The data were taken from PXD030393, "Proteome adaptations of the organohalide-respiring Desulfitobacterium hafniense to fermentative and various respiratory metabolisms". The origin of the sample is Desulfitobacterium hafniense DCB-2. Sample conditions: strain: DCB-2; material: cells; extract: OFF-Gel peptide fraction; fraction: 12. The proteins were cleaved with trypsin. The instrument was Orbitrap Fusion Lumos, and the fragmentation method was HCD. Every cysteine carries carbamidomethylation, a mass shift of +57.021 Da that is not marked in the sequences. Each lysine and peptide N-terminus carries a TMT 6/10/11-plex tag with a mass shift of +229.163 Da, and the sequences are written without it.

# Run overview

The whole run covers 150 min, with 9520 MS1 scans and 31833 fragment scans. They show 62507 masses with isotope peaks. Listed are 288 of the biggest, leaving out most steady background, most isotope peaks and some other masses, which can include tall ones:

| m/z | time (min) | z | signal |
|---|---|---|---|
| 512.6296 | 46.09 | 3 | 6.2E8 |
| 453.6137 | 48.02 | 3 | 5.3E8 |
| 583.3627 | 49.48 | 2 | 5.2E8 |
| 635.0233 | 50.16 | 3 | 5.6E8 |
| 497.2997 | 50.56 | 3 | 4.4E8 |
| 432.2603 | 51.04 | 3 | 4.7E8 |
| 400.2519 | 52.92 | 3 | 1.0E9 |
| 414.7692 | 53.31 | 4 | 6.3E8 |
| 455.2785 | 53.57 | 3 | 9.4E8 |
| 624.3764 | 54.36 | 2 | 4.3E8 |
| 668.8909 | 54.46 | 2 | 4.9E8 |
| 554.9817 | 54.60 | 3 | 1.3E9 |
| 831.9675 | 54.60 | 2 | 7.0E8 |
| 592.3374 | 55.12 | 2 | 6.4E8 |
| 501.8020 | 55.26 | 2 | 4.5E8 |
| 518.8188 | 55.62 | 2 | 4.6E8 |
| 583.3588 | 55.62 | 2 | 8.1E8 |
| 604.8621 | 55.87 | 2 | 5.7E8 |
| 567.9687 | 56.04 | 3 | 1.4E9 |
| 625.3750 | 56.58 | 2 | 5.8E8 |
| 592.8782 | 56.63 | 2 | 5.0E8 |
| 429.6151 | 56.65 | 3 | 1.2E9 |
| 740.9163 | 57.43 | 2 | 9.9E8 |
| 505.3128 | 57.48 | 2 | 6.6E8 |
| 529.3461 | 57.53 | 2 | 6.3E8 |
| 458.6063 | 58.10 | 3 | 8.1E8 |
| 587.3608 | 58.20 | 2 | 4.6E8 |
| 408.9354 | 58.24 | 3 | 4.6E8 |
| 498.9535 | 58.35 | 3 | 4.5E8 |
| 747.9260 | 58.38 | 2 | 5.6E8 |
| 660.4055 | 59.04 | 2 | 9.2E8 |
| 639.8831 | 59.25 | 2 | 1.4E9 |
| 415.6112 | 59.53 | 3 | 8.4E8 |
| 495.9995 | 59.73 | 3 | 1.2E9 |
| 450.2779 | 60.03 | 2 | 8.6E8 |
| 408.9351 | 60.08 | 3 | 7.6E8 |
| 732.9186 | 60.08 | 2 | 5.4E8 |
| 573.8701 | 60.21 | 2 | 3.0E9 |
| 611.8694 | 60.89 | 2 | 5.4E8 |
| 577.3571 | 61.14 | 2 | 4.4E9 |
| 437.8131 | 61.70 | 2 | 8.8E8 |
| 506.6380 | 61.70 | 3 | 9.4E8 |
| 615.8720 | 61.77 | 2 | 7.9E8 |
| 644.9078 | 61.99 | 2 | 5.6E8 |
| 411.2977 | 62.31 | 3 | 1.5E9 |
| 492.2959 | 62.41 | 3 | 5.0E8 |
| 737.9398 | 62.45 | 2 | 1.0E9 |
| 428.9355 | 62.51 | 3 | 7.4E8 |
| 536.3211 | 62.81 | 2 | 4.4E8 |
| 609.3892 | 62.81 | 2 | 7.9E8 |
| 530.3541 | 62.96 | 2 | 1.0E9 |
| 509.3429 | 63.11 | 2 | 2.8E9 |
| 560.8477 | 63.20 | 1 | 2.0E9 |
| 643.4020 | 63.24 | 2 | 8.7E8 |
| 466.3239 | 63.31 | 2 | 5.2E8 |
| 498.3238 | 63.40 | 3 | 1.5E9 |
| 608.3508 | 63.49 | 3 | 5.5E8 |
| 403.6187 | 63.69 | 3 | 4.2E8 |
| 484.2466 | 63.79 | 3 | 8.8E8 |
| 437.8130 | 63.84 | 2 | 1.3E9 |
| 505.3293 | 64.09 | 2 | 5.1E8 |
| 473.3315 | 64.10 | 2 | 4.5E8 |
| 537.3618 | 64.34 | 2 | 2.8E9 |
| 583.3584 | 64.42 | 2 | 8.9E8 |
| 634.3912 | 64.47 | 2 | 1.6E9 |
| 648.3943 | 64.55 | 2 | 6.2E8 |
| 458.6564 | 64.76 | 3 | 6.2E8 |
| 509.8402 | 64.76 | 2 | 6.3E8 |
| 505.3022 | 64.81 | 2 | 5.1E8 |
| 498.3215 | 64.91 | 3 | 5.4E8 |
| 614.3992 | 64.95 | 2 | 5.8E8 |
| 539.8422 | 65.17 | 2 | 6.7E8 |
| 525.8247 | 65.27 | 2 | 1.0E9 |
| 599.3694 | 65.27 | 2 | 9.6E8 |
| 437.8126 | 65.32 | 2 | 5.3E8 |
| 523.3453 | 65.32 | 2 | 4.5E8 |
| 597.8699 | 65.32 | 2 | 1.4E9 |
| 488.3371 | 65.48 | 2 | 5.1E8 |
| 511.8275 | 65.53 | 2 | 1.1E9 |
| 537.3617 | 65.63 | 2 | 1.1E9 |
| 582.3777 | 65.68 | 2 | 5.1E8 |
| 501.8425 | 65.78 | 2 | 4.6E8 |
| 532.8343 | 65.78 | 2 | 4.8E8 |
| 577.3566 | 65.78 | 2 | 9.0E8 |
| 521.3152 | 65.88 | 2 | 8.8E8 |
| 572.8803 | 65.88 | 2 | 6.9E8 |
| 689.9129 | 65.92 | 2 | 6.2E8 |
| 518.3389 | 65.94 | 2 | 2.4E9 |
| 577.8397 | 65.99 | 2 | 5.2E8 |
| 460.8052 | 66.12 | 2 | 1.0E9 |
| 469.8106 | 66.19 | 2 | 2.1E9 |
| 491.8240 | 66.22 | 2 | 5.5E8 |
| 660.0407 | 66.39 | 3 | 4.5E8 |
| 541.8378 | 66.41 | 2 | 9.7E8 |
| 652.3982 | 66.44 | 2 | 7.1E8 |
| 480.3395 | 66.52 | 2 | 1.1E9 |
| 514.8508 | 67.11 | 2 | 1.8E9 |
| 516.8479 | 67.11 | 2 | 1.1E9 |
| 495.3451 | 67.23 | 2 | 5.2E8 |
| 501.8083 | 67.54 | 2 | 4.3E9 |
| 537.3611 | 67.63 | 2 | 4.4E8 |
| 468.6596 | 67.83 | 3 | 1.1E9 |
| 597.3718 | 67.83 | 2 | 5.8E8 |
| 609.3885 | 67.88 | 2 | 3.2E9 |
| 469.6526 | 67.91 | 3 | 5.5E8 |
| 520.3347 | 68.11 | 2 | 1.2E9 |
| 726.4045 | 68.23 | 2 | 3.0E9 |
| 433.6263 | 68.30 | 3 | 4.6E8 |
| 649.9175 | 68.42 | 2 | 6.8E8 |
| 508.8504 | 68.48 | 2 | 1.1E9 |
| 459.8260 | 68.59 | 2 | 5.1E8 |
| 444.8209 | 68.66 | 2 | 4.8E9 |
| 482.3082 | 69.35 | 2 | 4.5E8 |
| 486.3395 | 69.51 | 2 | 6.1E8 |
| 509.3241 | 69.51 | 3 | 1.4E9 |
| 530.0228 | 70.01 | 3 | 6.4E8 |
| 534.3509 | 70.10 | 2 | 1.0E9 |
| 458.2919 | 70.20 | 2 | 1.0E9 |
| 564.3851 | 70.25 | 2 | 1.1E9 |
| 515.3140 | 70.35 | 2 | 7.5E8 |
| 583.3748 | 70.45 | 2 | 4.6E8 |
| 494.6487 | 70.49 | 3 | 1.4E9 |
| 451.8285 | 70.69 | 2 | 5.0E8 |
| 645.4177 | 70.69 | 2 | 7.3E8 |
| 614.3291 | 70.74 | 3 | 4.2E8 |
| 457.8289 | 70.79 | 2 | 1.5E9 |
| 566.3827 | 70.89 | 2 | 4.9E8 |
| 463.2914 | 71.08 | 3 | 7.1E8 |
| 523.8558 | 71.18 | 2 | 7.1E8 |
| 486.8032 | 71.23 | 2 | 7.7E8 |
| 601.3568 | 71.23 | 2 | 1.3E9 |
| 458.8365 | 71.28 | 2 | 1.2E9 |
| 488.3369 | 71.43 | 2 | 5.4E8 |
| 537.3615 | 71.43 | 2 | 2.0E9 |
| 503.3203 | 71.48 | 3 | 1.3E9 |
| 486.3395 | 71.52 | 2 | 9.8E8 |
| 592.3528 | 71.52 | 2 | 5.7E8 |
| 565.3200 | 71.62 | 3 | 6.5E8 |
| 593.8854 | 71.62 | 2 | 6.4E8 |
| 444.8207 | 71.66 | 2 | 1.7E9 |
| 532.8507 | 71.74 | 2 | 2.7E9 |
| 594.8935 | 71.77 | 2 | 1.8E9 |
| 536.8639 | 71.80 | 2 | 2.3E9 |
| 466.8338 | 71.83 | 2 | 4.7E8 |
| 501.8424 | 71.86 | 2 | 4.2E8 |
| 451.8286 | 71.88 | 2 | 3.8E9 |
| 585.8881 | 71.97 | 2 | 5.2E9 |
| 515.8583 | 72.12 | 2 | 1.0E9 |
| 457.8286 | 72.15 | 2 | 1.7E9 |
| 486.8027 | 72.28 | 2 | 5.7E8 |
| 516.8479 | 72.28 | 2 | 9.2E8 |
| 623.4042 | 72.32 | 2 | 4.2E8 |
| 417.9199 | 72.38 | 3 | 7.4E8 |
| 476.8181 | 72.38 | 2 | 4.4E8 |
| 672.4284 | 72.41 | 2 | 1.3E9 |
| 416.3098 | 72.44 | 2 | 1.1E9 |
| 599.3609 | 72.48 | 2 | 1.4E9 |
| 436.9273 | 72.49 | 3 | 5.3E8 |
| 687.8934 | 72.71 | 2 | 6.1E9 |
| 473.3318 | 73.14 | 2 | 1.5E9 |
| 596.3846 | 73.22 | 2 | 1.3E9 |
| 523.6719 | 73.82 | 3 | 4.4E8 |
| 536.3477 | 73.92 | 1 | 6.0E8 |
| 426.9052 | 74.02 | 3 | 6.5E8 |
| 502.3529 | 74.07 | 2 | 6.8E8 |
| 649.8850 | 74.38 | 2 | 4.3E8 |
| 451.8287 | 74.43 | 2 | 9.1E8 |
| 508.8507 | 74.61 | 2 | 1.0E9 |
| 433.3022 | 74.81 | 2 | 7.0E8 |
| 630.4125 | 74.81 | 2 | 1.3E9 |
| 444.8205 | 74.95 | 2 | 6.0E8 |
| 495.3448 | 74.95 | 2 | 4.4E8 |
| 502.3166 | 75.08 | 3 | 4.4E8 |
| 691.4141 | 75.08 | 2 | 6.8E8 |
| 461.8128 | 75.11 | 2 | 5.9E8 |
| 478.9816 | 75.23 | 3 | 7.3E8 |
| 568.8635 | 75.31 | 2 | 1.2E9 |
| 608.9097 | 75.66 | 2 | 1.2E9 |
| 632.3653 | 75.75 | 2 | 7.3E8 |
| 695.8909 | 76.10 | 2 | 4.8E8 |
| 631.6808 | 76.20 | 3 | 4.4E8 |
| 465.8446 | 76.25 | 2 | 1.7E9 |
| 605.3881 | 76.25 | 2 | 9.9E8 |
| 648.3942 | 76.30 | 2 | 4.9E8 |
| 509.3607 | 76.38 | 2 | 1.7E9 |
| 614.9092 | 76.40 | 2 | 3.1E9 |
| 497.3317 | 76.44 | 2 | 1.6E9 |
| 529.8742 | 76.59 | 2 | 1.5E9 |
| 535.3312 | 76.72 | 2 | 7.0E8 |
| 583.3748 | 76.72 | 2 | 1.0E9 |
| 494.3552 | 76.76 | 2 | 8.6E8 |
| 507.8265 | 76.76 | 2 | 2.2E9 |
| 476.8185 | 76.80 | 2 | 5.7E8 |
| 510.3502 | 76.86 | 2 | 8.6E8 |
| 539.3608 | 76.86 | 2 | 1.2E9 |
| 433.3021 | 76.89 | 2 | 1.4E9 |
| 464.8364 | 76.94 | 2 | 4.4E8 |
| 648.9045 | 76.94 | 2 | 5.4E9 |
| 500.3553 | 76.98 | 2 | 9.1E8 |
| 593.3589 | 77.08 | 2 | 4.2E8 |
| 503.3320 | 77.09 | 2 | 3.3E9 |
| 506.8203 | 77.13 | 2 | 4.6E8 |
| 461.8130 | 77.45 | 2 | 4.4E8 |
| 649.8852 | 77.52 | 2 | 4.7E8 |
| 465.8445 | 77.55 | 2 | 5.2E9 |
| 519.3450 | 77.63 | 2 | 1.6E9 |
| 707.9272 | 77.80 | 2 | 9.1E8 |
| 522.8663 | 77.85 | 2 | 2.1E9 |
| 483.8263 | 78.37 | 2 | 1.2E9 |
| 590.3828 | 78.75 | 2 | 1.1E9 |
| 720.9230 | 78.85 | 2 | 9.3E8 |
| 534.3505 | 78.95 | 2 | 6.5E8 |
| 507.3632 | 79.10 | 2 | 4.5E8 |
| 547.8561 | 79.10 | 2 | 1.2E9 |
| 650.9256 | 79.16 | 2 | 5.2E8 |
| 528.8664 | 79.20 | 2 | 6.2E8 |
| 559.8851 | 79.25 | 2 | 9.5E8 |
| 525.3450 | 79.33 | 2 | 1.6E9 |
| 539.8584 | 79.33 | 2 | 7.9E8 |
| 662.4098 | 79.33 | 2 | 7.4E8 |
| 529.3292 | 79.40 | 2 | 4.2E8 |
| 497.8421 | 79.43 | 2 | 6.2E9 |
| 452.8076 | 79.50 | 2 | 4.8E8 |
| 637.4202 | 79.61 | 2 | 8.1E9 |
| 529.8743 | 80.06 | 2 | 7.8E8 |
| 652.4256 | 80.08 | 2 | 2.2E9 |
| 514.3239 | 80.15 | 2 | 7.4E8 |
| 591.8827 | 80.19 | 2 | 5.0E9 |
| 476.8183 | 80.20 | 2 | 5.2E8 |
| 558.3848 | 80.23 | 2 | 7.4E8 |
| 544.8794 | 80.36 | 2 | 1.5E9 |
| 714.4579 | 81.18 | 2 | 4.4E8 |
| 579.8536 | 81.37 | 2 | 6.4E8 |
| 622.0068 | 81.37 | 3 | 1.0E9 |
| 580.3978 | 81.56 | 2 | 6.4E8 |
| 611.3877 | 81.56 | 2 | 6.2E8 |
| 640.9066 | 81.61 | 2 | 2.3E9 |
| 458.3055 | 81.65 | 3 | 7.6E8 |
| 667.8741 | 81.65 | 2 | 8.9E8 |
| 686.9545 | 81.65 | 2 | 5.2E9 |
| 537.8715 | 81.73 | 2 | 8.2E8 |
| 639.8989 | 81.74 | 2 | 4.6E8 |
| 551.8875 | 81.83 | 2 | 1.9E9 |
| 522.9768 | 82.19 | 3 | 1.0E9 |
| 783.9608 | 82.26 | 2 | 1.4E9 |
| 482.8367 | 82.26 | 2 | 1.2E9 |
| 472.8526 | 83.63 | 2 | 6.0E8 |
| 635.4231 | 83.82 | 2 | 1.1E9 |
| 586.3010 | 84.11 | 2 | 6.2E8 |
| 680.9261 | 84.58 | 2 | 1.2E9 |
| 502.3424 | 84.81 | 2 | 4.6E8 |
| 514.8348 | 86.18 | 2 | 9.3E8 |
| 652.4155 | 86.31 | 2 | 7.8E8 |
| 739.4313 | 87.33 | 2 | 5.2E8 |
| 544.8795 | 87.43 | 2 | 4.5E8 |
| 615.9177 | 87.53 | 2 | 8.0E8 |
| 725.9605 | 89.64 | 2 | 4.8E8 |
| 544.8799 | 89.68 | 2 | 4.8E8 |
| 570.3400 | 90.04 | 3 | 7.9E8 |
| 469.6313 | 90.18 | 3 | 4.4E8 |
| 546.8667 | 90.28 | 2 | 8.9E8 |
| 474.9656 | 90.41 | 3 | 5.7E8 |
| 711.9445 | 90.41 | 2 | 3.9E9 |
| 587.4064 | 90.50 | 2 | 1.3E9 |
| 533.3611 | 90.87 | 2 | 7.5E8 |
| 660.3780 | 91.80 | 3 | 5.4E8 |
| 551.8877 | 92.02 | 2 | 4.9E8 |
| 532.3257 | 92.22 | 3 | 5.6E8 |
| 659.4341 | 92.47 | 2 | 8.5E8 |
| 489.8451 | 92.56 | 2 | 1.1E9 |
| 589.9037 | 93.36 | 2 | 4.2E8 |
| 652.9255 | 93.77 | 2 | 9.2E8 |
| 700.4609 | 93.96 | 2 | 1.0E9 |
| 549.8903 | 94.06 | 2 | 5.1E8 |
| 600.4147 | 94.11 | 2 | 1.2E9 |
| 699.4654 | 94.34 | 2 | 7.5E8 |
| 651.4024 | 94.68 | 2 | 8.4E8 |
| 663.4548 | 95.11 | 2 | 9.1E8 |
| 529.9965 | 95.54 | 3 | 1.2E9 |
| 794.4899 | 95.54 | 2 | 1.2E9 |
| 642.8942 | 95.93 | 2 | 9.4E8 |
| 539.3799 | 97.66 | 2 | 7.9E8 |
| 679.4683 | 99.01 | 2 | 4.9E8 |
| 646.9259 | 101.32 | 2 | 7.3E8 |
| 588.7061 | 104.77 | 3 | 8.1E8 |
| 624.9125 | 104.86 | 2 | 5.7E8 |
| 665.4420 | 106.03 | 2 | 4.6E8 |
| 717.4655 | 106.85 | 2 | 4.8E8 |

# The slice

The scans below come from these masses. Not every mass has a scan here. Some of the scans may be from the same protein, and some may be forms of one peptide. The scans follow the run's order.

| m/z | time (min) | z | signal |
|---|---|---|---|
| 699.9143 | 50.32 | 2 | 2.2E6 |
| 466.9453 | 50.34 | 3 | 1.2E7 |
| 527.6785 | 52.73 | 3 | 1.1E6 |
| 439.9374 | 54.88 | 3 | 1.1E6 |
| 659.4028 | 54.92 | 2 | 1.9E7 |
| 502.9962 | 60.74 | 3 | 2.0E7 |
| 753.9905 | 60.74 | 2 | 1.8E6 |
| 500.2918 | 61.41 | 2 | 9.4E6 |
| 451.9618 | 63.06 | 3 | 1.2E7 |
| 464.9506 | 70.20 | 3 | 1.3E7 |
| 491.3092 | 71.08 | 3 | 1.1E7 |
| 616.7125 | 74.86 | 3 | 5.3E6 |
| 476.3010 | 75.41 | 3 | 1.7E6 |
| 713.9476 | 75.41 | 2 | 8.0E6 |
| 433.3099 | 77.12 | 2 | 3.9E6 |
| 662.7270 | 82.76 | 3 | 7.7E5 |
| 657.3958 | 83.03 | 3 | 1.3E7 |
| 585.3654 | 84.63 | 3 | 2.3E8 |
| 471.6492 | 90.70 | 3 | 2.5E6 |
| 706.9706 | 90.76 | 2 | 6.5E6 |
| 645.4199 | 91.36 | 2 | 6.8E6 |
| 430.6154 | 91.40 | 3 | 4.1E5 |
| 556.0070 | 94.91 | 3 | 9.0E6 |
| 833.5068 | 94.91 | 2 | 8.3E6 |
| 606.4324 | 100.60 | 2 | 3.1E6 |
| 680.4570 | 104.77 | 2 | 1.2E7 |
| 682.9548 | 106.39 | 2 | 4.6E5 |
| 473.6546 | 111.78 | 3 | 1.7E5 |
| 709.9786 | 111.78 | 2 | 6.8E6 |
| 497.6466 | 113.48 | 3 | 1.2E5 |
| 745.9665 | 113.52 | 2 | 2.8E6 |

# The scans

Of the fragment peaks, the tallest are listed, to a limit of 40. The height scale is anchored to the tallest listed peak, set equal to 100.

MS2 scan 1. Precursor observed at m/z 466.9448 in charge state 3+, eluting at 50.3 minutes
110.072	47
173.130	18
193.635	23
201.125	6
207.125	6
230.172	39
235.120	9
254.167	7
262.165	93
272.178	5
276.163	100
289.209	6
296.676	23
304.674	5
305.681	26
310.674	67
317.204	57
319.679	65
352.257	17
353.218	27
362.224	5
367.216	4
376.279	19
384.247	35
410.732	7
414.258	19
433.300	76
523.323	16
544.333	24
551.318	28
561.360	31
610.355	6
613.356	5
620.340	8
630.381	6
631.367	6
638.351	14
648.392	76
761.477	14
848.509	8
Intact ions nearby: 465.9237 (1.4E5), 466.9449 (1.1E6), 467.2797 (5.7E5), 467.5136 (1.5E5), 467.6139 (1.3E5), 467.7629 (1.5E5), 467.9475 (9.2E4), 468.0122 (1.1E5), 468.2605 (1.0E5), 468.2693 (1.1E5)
Explained peaks: 376.279 (y1); 433.300 (y2); 561.360 (y3); 648.392 (y4); 761.477 (y5); 848.509 (y6); 317.204 (b1); 414.258 (b2); 551.318 (b3); 276.163 (b3++); 638.351 (b4); 319.679 (b4++); 544.333 (y3-NH3); 630.381 (y4-H2O); 631.367 (y4-NH3); 620.340 (b4-H2O); 310.674 (b4-H2O++); 367.216 (b5-H2O++); 410.732 (b6-H2O++); 289.209 (a1); 523.323 (a3); 610.355 (a4); 173.130 (int. SL-CO); 201.125 (int. SL); 207.125 (int. PH-CO); 235.120 (int. PH); 110.072 (Imm-H); 230.172 (cleaved tag)
Shortlist:
* SPHSLSQGK: near certain, 99%

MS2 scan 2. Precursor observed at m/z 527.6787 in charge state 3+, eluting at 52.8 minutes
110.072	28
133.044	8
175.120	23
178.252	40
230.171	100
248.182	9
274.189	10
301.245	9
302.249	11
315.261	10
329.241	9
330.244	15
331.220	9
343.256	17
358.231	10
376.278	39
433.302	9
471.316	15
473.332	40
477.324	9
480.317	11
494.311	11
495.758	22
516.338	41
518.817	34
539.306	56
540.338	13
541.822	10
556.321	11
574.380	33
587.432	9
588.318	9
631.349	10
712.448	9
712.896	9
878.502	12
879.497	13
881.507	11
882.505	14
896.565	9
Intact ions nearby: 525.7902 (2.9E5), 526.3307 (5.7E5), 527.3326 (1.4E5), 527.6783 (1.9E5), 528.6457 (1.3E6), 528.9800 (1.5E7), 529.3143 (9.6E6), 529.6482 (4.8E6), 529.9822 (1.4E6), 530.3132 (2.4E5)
Explained peaks: 376.278 (y1); 473.332 (y2); 587.432 (b1); 110.072 (Imm-H); 230.171 (cleaved tag)
Shortlist:
* KPSVTHPK: toss-up, 40%
* other: toss-up, 60%

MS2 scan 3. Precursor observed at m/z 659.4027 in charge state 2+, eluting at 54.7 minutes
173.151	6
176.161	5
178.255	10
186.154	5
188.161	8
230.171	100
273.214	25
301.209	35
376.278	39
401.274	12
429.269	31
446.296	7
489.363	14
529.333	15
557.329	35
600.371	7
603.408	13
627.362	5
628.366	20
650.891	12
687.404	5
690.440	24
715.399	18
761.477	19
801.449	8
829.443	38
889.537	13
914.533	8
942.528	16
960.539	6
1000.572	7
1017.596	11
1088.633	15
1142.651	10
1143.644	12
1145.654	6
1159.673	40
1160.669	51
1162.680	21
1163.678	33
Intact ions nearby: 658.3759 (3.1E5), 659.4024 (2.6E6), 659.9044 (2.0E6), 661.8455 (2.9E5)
Explained peaks: 376.278 (y1); 489.363 (y2); 603.408 (y3); 690.440 (y4); 761.477 (y5); 889.537 (y6); 1017.596 (y7); 301.209 (b1); 429.269 (b2); 557.329 (b3); 628.366 (b4); 715.399 (b5); 829.443 (b6); 942.528 (b7); 1000.572 (y7-NH3); 273.214 (a1); 401.274 (a2); 529.333 (a3); 600.371 (a4); 687.404 (a5); 801.449 (a6); 914.533 (a7); 650.891 (parent-NH3++); 230.171 (cleaved tag)
Shortlist:
* AQQASNIK: near certain, 99%

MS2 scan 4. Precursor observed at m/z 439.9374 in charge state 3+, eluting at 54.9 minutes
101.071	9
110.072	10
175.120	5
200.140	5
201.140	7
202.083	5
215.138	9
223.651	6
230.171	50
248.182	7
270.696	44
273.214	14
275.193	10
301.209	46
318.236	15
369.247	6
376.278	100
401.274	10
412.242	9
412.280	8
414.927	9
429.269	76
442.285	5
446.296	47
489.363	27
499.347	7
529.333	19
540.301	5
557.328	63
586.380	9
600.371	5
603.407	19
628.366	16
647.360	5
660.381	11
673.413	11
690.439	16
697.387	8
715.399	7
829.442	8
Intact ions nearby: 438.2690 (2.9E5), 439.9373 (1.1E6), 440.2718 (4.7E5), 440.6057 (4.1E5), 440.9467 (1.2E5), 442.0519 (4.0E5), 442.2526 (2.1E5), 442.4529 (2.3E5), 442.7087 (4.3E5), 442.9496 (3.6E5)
Same neutral mass as scan 3, at another charge and at about the same time. Recurring here: that scan's b3, b4, b5, b6, y1, y2, y3 and y4.
Explained peaks: 376.278 (y1); 489.363 (y2); 603.407 (y3); 690.439 (y4); 301.209 (b1); 429.269 (b2); 557.328 (b3); 628.366 (b4); 715.399 (b5); 829.442 (b6); 586.380 (y3-NH3); 673.413 (y4-NH3); 412.242 (b2-NH3); 540.301 (b3-NH3); 697.387 (b5-H2O); 273.214 (a1); 401.274 (a2); 529.333 (a3); 600.371 (a4); 202.083 (int. SN); 101.071 (Imm-Q); 230.171 (cleaved tag)
Shortlist:
* AQQASNIK: near certain, 99%

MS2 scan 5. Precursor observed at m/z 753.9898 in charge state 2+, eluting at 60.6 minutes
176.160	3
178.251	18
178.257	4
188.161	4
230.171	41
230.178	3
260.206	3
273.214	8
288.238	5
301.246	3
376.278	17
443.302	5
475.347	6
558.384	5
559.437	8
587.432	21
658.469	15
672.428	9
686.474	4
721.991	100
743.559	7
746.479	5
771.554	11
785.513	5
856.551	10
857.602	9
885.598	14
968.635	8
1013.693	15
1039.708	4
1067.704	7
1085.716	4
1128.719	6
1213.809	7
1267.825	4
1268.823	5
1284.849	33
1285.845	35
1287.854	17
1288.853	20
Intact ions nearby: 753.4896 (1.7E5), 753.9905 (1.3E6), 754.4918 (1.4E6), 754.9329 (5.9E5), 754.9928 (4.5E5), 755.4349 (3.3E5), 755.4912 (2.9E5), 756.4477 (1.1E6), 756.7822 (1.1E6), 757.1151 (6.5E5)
Explained peaks: 376.278 (y1); 475.347 (y2); 587.432 (b1); 658.469 (b2); 771.554 (b3); 885.598 (b4); 443.302 (b4++); 558.384 (y3-CH4SO); 672.428 (y4-CH4SO); 785.513 (y5-CH4SO); 856.551 (y6-CH4SO); 968.635 (b5-CH4SO); 1067.704 (b6-CH4SO); 559.437 (a1); 743.559 (a3); 857.602 (a4); 721.991 (parent-CH4SO++); 230.171 (cleaved tag)
Shortlist:
* KAINM[Oxidation]VK: near certain, 99%

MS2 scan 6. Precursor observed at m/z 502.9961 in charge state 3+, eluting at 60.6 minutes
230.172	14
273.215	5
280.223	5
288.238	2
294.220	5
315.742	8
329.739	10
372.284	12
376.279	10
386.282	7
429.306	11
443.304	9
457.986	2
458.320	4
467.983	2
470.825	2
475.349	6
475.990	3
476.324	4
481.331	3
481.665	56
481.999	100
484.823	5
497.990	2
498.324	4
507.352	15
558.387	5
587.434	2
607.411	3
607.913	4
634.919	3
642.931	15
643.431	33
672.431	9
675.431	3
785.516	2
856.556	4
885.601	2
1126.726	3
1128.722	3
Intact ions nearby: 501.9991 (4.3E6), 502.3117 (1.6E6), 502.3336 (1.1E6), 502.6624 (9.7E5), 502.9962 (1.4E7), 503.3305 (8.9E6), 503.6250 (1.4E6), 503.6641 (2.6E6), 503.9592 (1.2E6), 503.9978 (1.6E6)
Same neutral mass as scan 5, in a different charge state and at about the same time. Shared peaks include scan 5's b1, b4, b4++, y1 and y2.
Explained peaks: 376.279 (y1); 475.349 (y2); 587.434 (b1); 294.220 (b1++); 329.739 (b2++); 386.282 (b3++); 885.601 (b4); 443.304 (b4++); 458.320 (y2-NH3); 558.387 (y3-CH4SO); 672.431 (y4-CH4SO); 785.516 (y5-CH4SO); 856.556 (y6-CH4SO); 481.665 (parent-CH4SO+++); 230.172 (cleaved tag)
Shortlist:
* KAINM[Oxidation]VK: very likely, 90%

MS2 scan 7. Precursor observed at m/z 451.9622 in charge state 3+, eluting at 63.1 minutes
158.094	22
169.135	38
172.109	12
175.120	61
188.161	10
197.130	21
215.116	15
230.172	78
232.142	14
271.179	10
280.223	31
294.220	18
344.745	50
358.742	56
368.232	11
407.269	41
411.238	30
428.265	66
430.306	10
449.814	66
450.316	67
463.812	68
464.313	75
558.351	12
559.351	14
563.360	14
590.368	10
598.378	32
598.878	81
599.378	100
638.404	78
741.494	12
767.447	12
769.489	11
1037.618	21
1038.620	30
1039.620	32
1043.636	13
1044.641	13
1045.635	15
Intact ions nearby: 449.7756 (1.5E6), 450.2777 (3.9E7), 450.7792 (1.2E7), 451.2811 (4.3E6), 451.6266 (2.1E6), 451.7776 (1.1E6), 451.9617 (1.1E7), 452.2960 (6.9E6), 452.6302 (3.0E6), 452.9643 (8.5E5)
Explained peaks: 175.120 (y1); 232.142 (y2); 428.265 (y4); 271.179 (y5++); 638.404 (y6); 767.447 (y7); 294.220 (b1++); 358.742 (b2++); 407.269 (b3++); 463.812 (b4++); 158.094 (y1-NH3); 215.116 (y2-NH3); 411.238 (y4-NH3); 230.172 (cleaved tag); 464.313 (b4++ iso1)
Shortlist:
* KEPLPVGR: near certain, 99%

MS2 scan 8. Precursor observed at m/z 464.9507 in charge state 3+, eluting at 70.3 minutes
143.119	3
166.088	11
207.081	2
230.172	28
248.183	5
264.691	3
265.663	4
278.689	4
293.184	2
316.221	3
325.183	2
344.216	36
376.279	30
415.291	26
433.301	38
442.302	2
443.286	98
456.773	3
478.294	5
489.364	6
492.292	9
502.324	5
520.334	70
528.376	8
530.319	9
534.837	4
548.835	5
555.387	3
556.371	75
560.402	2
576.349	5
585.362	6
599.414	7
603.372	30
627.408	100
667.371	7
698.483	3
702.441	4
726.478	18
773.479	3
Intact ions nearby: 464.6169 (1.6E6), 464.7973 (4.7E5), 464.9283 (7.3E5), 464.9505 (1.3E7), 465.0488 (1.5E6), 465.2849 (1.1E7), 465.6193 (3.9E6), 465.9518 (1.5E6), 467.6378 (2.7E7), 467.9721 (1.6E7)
Explained peaks: 376.279 (y1); 433.301 (y2); 520.334 (y3); 667.371 (y4); 344.216 (b1); 443.286 (b2); 556.371 (b3); 627.408 (b4); 726.478 (b5); 502.324 (y3-H2O); 603.372 (y4-CH4SO); 325.183 (y4-H2O++); 702.441 (y5-CH4SO); 773.479 (y6-CH4SO); 316.221 (a1); 415.291 (a2); 528.376 (a3); 599.414 (a4); 698.483 (a5); 230.172 (cleaved tag)
Shortlist:
* NVIAVM[Oxidation]SGK: near certain, 99%

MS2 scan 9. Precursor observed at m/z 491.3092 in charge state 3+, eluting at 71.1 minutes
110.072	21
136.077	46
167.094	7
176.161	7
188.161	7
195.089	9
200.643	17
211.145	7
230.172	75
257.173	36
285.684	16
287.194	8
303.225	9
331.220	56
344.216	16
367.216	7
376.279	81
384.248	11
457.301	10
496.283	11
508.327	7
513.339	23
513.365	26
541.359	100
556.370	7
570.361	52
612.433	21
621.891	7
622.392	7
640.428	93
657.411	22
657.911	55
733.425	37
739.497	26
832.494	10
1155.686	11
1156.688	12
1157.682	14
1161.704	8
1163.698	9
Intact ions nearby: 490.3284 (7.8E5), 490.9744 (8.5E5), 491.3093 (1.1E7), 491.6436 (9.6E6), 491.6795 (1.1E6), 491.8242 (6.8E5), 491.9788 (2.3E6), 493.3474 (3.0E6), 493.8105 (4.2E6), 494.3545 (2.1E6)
Explained peaks: 376.279 (y1); 513.339 (y2); 257.173 (y2++); 570.361 (y3); 285.684 (y3++); 733.425 (y4); 367.216 (y4++); 832.494 (y5); 331.220 (b1); 541.359 (b3); 640.428 (b4); 739.497 (b5); 303.225 (a1); 513.365 (a3); 612.433 (a4); 167.094 (int. GH-CO); 195.089 (int. GH); 211.145 (int. PI); 110.072 (Imm-H); 136.077 (Imm-Y); 230.172 (cleaved tag)
Shortlist:
* TPIVVYGHK: near certain, 99%

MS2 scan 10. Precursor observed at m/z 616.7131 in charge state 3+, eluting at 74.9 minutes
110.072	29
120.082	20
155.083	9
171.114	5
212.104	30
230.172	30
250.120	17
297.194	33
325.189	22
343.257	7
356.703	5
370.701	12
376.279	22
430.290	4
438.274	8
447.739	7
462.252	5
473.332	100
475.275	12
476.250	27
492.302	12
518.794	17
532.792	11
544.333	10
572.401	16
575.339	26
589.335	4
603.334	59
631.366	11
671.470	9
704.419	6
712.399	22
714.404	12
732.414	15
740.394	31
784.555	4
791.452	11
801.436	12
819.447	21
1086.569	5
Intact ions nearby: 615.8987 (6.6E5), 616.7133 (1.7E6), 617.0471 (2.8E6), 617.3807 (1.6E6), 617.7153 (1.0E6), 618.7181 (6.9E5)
Explained peaks: 376.279 (y1); 473.332 (y2); 572.401 (y3); 671.470 (y4); 784.555 (y5); 475.275 (b3); 603.334 (b4); 740.394 (b5); 370.701 (b5++); 447.739 (b7++); 476.250 (b8++); 532.792 (b9++); 589.335 (b10++); 575.339 (a4); 712.399 (a5); 155.083 (int. PG); 171.114 (int. GI); 212.104 (int. PGG); 325.189 (int. PGGI); 438.274 (int. PGGII); 110.072 (Imm-H); 230.172 (cleaved tag)
Shortlist:
* TSGQHPGGIIVVPK: near certain, 99%

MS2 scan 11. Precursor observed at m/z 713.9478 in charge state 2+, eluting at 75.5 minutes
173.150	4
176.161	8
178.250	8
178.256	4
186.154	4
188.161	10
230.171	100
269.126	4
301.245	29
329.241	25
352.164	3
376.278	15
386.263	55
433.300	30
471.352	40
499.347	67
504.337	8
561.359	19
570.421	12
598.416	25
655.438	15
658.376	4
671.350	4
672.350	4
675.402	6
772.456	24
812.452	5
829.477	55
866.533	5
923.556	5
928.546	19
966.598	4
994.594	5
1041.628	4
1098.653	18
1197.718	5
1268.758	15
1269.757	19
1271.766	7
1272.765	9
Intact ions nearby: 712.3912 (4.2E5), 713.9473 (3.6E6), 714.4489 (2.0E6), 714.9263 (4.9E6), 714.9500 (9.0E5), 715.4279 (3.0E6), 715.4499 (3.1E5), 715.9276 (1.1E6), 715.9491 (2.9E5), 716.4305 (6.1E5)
Explained peaks: 376.278 (y1); 433.300 (y2); 504.337 (y3); 561.359 (y4); 675.402 (y5); 772.456 (y6); 829.477 (y7); 928.546 (y8); 1041.628 (y9); 1098.653 (y10); 329.241 (b1); 386.263 (b2); 499.347 (b3); 598.416 (b4); 655.438 (b5); 866.533 (b7); 923.556 (b8); 994.594 (b9); 658.376 (y5-NH3); 812.452 (y7-NH3); 301.245 (a1); 471.352 (a3); 570.421 (a4); 966.598 (a9); 269.126 (int. GPN); 230.171 (cleaved tag)
Shortlist:
* VGLVGPNGAGK: near certain, 99%

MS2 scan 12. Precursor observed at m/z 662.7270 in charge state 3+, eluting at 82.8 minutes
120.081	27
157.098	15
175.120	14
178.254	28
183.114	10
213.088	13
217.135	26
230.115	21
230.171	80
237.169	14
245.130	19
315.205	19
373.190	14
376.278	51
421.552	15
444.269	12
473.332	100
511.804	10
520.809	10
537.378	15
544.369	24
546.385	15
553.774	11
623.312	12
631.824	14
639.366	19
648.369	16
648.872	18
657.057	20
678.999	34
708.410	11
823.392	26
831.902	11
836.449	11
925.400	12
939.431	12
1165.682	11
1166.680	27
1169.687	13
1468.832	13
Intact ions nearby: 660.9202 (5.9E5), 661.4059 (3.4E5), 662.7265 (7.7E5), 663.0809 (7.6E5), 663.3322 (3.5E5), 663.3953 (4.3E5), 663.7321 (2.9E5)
Explained peaks: 376.278 (y1); 473.332 (y2); 237.169 (y2++); 544.369 (y3); 444.269 (b2); 648.369 (b10++); 639.366 (b10-H2O++); 657.057 (parent-NH3+++); 120.081 (Imm-F); 230.171 (cleaved tag); 648.872 (b10++ iso1)
Shortlist:
* VDRP[Oxidation]VQGALNFAPK: long shot, 30%
* other: likely, 70%

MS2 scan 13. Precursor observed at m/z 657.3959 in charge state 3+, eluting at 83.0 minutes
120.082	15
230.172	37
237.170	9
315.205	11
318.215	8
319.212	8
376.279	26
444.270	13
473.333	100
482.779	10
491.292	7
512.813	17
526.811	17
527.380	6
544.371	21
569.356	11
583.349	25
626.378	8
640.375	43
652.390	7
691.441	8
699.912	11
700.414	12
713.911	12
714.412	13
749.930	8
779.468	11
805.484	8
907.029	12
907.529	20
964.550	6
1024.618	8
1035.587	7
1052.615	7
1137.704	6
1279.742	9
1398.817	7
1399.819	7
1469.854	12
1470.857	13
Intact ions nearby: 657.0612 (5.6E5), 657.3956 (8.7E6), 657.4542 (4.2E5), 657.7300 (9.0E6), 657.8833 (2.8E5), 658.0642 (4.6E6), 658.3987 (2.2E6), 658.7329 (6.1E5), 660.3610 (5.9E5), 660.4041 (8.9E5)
Explained peaks: 376.279 (y1); 473.333 (y2); 237.170 (y2++); 544.371 (y3); 691.441 (y4); 805.484 (y5); 444.270 (b2); 491.292 (b7++); 1052.615 (b8); 526.811 (b8++); 583.349 (b9++); 1279.742 (b10); 640.375 (b10++); 713.911 (b11++); 779.468 (b5-NH3); 907.529 (b6-NH3); 964.550 (b7-NH3); 482.779 (b7-NH3++); 1035.587 (b8-NH3); 1024.618 (a8); 120.082 (Imm-F); 230.172 (cleaved tag); 714.412 (b11++ iso1)
Shortlist:
* VDRPVQGALNFAPK: near certain, 99%

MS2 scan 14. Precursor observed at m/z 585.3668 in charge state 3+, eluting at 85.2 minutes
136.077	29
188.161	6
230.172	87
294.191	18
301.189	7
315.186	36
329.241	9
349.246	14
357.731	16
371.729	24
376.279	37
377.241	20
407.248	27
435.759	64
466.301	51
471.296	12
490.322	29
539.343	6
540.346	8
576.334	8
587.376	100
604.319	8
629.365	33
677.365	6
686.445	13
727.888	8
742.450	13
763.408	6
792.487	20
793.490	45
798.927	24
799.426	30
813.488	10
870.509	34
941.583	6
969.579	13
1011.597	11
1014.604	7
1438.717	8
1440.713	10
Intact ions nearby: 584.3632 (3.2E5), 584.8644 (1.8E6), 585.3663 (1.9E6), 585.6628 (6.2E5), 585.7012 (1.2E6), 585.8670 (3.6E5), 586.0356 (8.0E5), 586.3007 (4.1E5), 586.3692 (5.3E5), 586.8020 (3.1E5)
Explained peaks: 376.279 (y1); 490.322 (y2); 587.376 (y3); 294.191 (y3++); 686.445 (y4); 329.241 (b1); 466.301 (b2); 629.365 (b3); 315.186 (b3++); 742.450 (b4); 371.729 (b4++); 813.488 (b5); 407.248 (b5++); 870.509 (b6); 435.759 (b6++); 969.579 (b7); 941.583 (a7); 136.077 (Imm-Y); 230.172 (cleaved tag)
Shortlist:
* VHYLAGVVVPNK: near certain, 99%

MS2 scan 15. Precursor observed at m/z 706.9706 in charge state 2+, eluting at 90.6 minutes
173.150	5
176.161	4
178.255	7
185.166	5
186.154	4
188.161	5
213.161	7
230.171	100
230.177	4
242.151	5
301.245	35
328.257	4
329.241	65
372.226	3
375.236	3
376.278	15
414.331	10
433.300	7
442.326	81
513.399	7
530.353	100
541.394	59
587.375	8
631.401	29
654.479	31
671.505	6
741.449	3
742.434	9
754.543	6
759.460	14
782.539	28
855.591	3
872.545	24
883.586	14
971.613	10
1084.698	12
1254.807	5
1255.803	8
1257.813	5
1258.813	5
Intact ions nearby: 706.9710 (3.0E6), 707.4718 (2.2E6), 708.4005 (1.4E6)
Explained peaks: 376.278 (y1); 433.300 (y2); 530.353 (y3); 631.401 (y4); 759.460 (y5); 872.545 (y6); 971.613 (y7); 1084.698 (y8); 329.241 (b1); 442.326 (b2); 541.394 (b3); 654.479 (b4); 782.539 (b5); 883.586 (b6); 741.449 (y5-H2O); 742.434 (y5-NH3); 301.245 (a1); 414.331 (a2); 513.399 (a3); 754.543 (a5); 855.591 (a6); 185.166 (int. LV-CO); 213.161 (int. LV); 242.151 (int. LQ); 230.171 (cleaved tag)
Shortlist:
* VLVLQTPGK: near certain, 99%

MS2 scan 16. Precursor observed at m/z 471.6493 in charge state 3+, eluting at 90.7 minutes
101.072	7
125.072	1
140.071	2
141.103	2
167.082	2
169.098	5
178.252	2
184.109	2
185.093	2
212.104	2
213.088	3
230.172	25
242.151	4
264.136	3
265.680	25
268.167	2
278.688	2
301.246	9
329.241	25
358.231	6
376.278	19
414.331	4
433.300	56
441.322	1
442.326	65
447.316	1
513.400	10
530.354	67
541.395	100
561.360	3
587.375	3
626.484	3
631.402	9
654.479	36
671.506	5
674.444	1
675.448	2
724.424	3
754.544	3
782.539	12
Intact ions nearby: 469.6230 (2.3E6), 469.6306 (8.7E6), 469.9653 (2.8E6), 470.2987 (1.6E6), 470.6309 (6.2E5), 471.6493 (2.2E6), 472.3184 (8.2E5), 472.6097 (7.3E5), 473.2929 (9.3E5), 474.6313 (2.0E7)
The same neutral mass as scan 15, at another charge and at about the same time. Shared peaks include that scan's b2, b3, b4, b5, y1, y2, y3 and y4.
Explained peaks: 376.278 (y1); 433.300 (y2); 530.354 (y3); 265.680 (y3++); 631.402 (y4); 329.241 (b1); 442.326 (b2); 541.395 (b3); 654.479 (b4); 782.539 (b5); 301.246 (a1); 414.331 (a2); 513.400 (a3); 626.484 (a4); 754.544 (a5); 242.151 (int. LQ); 101.072 (Imm-Q); 230.172 (cleaved tag)
Shortlist:
* VLVLQTPGK: near certain, 99%

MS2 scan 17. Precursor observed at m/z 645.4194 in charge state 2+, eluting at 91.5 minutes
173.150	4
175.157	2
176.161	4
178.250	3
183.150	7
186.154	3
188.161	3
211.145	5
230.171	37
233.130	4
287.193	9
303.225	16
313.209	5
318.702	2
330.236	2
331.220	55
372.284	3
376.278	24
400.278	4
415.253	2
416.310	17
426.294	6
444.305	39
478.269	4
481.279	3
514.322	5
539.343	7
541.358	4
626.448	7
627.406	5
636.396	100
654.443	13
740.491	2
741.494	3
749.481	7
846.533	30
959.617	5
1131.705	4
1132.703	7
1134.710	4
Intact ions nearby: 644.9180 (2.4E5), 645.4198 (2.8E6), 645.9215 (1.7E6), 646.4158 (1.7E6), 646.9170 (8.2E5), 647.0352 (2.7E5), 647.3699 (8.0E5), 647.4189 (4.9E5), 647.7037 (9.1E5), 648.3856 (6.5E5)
Explained peaks: 376.278 (y1); 539.343 (y2); 636.396 (y3); 749.481 (y4); 846.533 (y5); 959.617 (y6); 331.220 (b1); 444.305 (b2); 541.358 (b3); 654.443 (b4); 415.253 (y5-NH3++); 426.294 (b2-H2O); 303.225 (a1); 416.310 (a2); 626.448 (a4); 183.150 (int. IP-CO); 211.145 (int. IP); 230.171 (cleaved tag)
Shortlist:
* TIPIPYK: near certain, 99%

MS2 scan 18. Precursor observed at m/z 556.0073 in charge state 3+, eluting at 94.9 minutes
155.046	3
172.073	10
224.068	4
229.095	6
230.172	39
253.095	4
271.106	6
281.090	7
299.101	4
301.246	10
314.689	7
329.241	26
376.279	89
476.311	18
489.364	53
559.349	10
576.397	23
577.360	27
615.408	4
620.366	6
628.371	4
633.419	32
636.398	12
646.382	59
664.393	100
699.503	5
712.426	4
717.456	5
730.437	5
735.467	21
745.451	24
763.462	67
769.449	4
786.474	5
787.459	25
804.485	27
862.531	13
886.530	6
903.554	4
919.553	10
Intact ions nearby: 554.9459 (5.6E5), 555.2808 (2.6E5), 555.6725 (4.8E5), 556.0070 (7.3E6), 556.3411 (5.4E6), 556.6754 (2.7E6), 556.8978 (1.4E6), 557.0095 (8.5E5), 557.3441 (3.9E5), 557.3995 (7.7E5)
Explained peaks: 376.279 (y1); 489.364 (y2); 576.397 (y3); 633.419 (y4); 804.485 (y6); 903.554 (y7); 329.241 (b1); 476.311 (b2); 577.360 (b3); 664.393 (b4); 763.462 (b5); 862.531 (b6); 919.553 (b7); 615.408 (y4-H2O); 730.437 (y5-NH3); 786.474 (y6-H2O); 787.459 (y6-NH3); 886.530 (y7-NH3); 559.349 (b3-H2O); 646.382 (b4-H2O); 745.451 (b5-H2O); 301.246 (a1); 636.398 (a4); 735.467 (a5); 172.073 (int. GN); 229.095 (int. GNG); 230.172 (cleaved tag)
Shortlist:
* VFTSVVGNGSLK: near certain, 99%

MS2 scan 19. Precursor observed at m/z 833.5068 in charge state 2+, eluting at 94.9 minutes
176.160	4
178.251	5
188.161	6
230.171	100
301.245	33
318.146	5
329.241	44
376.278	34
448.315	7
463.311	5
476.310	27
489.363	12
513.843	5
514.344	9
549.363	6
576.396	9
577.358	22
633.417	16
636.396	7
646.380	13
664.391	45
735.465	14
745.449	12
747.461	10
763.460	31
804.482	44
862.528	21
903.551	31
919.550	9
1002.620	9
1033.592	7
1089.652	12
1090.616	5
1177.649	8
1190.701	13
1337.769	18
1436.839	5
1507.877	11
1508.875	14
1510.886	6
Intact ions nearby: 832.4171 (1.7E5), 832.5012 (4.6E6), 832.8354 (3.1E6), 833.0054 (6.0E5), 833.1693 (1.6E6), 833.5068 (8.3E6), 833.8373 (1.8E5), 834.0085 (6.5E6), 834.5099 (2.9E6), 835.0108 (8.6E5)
The same neutral mass as scan 18, in a different charge state and at about the same time. The peaks in common include that scan's b6, b7, y1, y2, y3, y4, y6 and y7.
Explained peaks: 376.278 (y1); 489.363 (y2); 576.396 (y3); 633.417 (y4); 747.461 (y5); 804.482 (y6); 903.551 (y7); 1002.620 (y8); 1089.652 (y9); 1190.701 (y10); 1337.769 (y11); 329.241 (b1); 476.310 (b2); 577.358 (b3); 664.391 (b4); 763.460 (b5); 862.528 (b6); 919.550 (b7); 1033.592 (b8); 1090.616 (b9); 1177.649 (b10); 646.380 (b4-H2O); 745.449 (b5-H2O); 301.245 (a1); 448.315 (a2); 549.363 (a3); 636.396 (a4); 735.465 (a5); 230.171 (cleaved tag)
Shortlist:
* VFTSVVGNGSLK: near certain, 99%

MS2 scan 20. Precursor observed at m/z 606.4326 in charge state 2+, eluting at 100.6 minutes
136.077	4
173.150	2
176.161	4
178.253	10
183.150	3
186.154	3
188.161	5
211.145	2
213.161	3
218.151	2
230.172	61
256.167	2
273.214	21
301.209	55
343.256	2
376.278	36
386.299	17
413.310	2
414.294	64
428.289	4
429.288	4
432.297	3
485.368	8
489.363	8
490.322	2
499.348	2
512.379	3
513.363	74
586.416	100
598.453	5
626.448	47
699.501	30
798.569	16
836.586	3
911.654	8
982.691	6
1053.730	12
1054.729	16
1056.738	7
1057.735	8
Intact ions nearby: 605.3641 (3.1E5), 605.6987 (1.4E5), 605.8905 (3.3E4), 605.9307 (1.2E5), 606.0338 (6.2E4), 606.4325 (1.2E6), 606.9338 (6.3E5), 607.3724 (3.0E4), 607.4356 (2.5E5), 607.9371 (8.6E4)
Explained peaks: 376.278 (y1); 489.363 (y2); 586.416 (y3); 699.501 (y4); 798.569 (y5); 911.654 (y6); 301.209 (b1); 414.294 (b2); 513.363 (b3); 626.448 (b4); 836.586 (b6); 273.214 (a1); 386.299 (a2); 485.368 (a3); 598.453 (a4); 183.150 (int. LP-CO); 211.145 (int. LP); 213.161 (int. IV); 230.172 (cleaved tag)
Shortlist:
* AIVLPIK: near certain, 99%

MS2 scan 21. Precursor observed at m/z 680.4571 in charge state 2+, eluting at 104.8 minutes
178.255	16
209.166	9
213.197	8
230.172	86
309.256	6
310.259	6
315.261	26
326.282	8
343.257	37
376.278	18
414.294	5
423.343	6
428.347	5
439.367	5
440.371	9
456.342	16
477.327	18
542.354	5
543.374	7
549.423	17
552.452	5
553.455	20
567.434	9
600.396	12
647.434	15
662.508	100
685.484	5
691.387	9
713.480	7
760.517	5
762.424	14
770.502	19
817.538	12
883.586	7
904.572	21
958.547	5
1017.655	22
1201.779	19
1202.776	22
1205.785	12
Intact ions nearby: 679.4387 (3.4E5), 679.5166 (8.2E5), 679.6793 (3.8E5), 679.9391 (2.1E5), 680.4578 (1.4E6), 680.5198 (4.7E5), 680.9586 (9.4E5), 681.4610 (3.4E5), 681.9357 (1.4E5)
Explained peaks: 376.278 (y1); 477.327 (y2); 647.434 (y4); 760.517 (y5); 817.538 (y6); 904.572 (y7); 1017.655 (y8); 343.257 (b1); 456.342 (b2); 543.374 (b3); 600.396 (b4); 713.480 (b5); 770.502 (b6); 883.586 (b7); 315.261 (a1); 428.347 (a2); 685.484 (a5); 230.172 (cleaved tag)
Shortlist:
* ILSGLGLTK: near certain, 99%

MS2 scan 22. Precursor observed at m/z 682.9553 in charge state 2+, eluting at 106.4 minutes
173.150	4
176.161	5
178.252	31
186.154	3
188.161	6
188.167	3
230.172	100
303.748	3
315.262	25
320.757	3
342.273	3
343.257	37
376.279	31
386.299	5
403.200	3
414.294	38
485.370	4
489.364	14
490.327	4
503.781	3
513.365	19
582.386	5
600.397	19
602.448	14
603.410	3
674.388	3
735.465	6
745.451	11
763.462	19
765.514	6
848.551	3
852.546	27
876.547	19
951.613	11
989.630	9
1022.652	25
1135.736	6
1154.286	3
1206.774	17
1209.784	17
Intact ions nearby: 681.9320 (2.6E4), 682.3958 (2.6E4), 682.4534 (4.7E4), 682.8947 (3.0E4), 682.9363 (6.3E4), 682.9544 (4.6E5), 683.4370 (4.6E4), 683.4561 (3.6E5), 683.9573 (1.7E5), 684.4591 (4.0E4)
Explained peaks: 376.279 (y1); 489.364 (y2); 602.448 (y3); 765.514 (y4); 852.546 (y5); 951.613 (y6); 1022.652 (y7); 343.257 (b1); 414.294 (b2); 513.365 (b3); 600.397 (b4); 763.462 (b5); 876.547 (b6); 989.630 (b7); 582.386 (b4-H2O); 745.451 (b5-H2O); 315.262 (a1); 386.299 (a2); 485.370 (a3); 735.465 (a5); 848.551 (a6); 230.172 (cleaved tag)
Shortlist:
* IAVSYLLK: near certain, 99%

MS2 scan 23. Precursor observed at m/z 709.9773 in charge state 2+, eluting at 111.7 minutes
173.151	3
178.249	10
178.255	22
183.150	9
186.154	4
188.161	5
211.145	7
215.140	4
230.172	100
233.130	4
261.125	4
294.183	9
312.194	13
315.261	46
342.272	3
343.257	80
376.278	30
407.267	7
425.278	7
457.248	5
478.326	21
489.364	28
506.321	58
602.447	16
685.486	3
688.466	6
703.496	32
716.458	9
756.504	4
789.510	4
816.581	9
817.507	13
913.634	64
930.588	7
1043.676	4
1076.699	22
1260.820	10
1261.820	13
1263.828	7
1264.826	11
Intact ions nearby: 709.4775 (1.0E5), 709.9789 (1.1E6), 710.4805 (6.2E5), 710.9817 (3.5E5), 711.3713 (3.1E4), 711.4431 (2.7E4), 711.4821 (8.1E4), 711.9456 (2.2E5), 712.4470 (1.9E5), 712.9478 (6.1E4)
Explained peaks: 376.278 (y1); 489.364 (y2); 602.447 (y3); 703.496 (y4); 816.581 (y5); 913.634 (y6); 1076.699 (y7); 343.257 (b1); 506.321 (b2); 716.458 (b4); 817.507 (b5); 930.588 (b6); 1043.676 (b7); 685.486 (y4-H2O); 315.261 (a1); 478.326 (a2); 688.466 (a4); 789.510 (a5); 183.150 (int. PI-CO); 211.145 (int. PI); 215.140 (int. IT); 233.130 (int. YP-CO); 261.125 (int. YP); 294.183 (int. PIT-H2O); 312.194 (int. PIT); 425.278 (int. PITI); 230.172 (cleaved tag)
Shortlist:
* LYPITILK: near certain, 99%

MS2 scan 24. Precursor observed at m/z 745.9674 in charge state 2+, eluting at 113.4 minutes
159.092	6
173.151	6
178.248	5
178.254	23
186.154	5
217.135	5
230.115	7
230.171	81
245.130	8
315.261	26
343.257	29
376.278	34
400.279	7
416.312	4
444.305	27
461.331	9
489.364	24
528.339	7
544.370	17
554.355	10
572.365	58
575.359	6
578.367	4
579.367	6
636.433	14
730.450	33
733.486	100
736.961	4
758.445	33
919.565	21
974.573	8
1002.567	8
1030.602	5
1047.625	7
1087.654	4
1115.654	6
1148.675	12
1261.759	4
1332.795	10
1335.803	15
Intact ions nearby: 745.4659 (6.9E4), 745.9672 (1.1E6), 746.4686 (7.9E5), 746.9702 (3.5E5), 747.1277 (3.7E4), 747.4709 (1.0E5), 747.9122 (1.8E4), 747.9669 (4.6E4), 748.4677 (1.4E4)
Explained peaks: 376.278 (y1); 489.364 (y2); 636.433 (y3); 733.486 (y4); 919.565 (y5); 1047.625 (y6); 1148.675 (y7); 343.257 (b1); 444.305 (b2); 572.365 (b3); 758.445 (b4); 1002.567 (b6); 1115.654 (b7); 1030.602 (y6-NH3); 554.355 (b3-H2O); 315.261 (a1); 416.312 (a2); 544.370 (a3); 730.450 (a4); 974.573 (a6); 1087.654 (a7); 736.961 (parent-H2O++); 217.135 (int. PF-CO); 230.115 (int. TQ); 245.130 (int. PF); 159.092 (Imm-W); 230.171 (cleaved tag)
Shortlist:
* LTQWPFLK: near certain, 99%

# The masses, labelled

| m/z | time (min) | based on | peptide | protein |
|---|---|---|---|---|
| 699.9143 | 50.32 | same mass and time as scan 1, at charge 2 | SPHSLSQGK | mutL |
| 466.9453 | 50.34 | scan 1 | SPHSLSQGK | mutL |
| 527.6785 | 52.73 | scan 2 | KPSVTHPK (only a guess) | polC, if the peptide is right |
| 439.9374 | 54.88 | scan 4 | AQQASNIK | Iron-sulfur cluster carrier protein (B8G011) |
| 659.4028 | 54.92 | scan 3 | AQQASNIK | Iron-sulfur cluster carrier protein (B8G011) |
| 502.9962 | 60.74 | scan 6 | KAINM[Oxidation]VK | Iron-sulfur cluster carrier protein (B8G011) |
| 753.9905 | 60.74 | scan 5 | KAINM[Oxidation]VK | Iron-sulfur cluster carrier protein (B8G011) |
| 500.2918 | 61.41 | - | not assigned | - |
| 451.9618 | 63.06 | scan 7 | KEPLPVGR | dltA |
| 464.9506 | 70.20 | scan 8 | NVIAVM[Oxidation]SGK | Iron-sulfur cluster carrier protein (B8G011) |
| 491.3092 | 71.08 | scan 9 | TPIVVYGHK | dltA |
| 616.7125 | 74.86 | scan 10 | TSGQHPGGIIVVPK | polC |
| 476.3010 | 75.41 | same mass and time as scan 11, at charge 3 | VGLVGPNGAGK | ABC transporter related (B8FU84) |
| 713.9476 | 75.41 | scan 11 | VGLVGPNGAGK | ABC transporter related (B8FU84) |
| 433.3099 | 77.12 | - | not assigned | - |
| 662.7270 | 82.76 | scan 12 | VDRP[Oxidation]VQGALNFAPK (only a guess) | mutL, if the peptide is right |
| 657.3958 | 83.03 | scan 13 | VDRPVQGALNFAPK | mutL |
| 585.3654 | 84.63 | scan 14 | VHYLAGVVVPNK | dltA |
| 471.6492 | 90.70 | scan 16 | VLVLQTPGK | mutL |
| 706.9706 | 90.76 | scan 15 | VLVLQTPGK | mutL |
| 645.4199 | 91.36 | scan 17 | TIPIPYK | mutL |
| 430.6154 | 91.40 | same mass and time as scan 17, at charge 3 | TIPIPYK | mutL |
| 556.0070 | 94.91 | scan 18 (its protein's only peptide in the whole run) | VFTSVVGNGSLK | Inner-membrane translocator (B8G0I3) (rests on one peptide) |
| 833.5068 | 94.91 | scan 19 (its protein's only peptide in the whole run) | VFTSVVGNGSLK | Inner-membrane translocator (B8G0I3) (rests on one peptide) |
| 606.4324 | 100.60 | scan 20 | AIVLPIK | dltA |
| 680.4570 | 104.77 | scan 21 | ILSGLGLTK | ABC transporter related (B8FU84) |
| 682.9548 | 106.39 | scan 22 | IAVSYLLK | polC |
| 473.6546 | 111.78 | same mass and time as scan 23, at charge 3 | LYPITILK | mutL |
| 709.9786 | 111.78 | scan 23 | LYPITILK | mutL |
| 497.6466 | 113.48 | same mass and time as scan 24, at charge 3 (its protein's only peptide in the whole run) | LTQWPFLK | nitrite reductase (cytochrome; ammonia-forming) (B8FUH1) (rests on one peptide) |
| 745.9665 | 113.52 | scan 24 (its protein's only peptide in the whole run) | LTQWPFLK | nitrite reductase (cytochrome; ammonia-forming) (B8FUH1) (rests on one peptide) |

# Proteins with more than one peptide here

- Scans 1, 13, 15, 16, 17 and 23: 5 peptides of DNA mismatch repair protein MutL (mutL, B8FWE6). These scans cover residues 195-203, 281-288 and 355-384 of its 730 residues. Scan 12 may belong here too.
- Scans 3, 4, 5, 6 and 8: 3 peptides of Iron-sulfur cluster carrier protein (Dhaf_3049, B8G011). These scans cover residues 29-45 and 188-194 of its 281 residues.
- Scans 7, 9, 14 and 20: 4 peptides of D-alanine--D-alanyl carrier protein ligase (dltA, B8FZF0). These scans cover residues 52-60, 315-322, 430-436 and 441-452 of its 506 residues.
- Scans 10 and 22: 2 peptides of DNA polymerase III PolC-type (polC, B8FYI4). These scans cover residues 120-127 and 1041-1054 of its 1447 residues. Scan 2 may belong here too.
- Scans 11 and 21: 2 peptides of ABC transporter related (Dhaf_2470, B8FU84). These scans cover residues 32-42 and 140-148 of its 620 residues.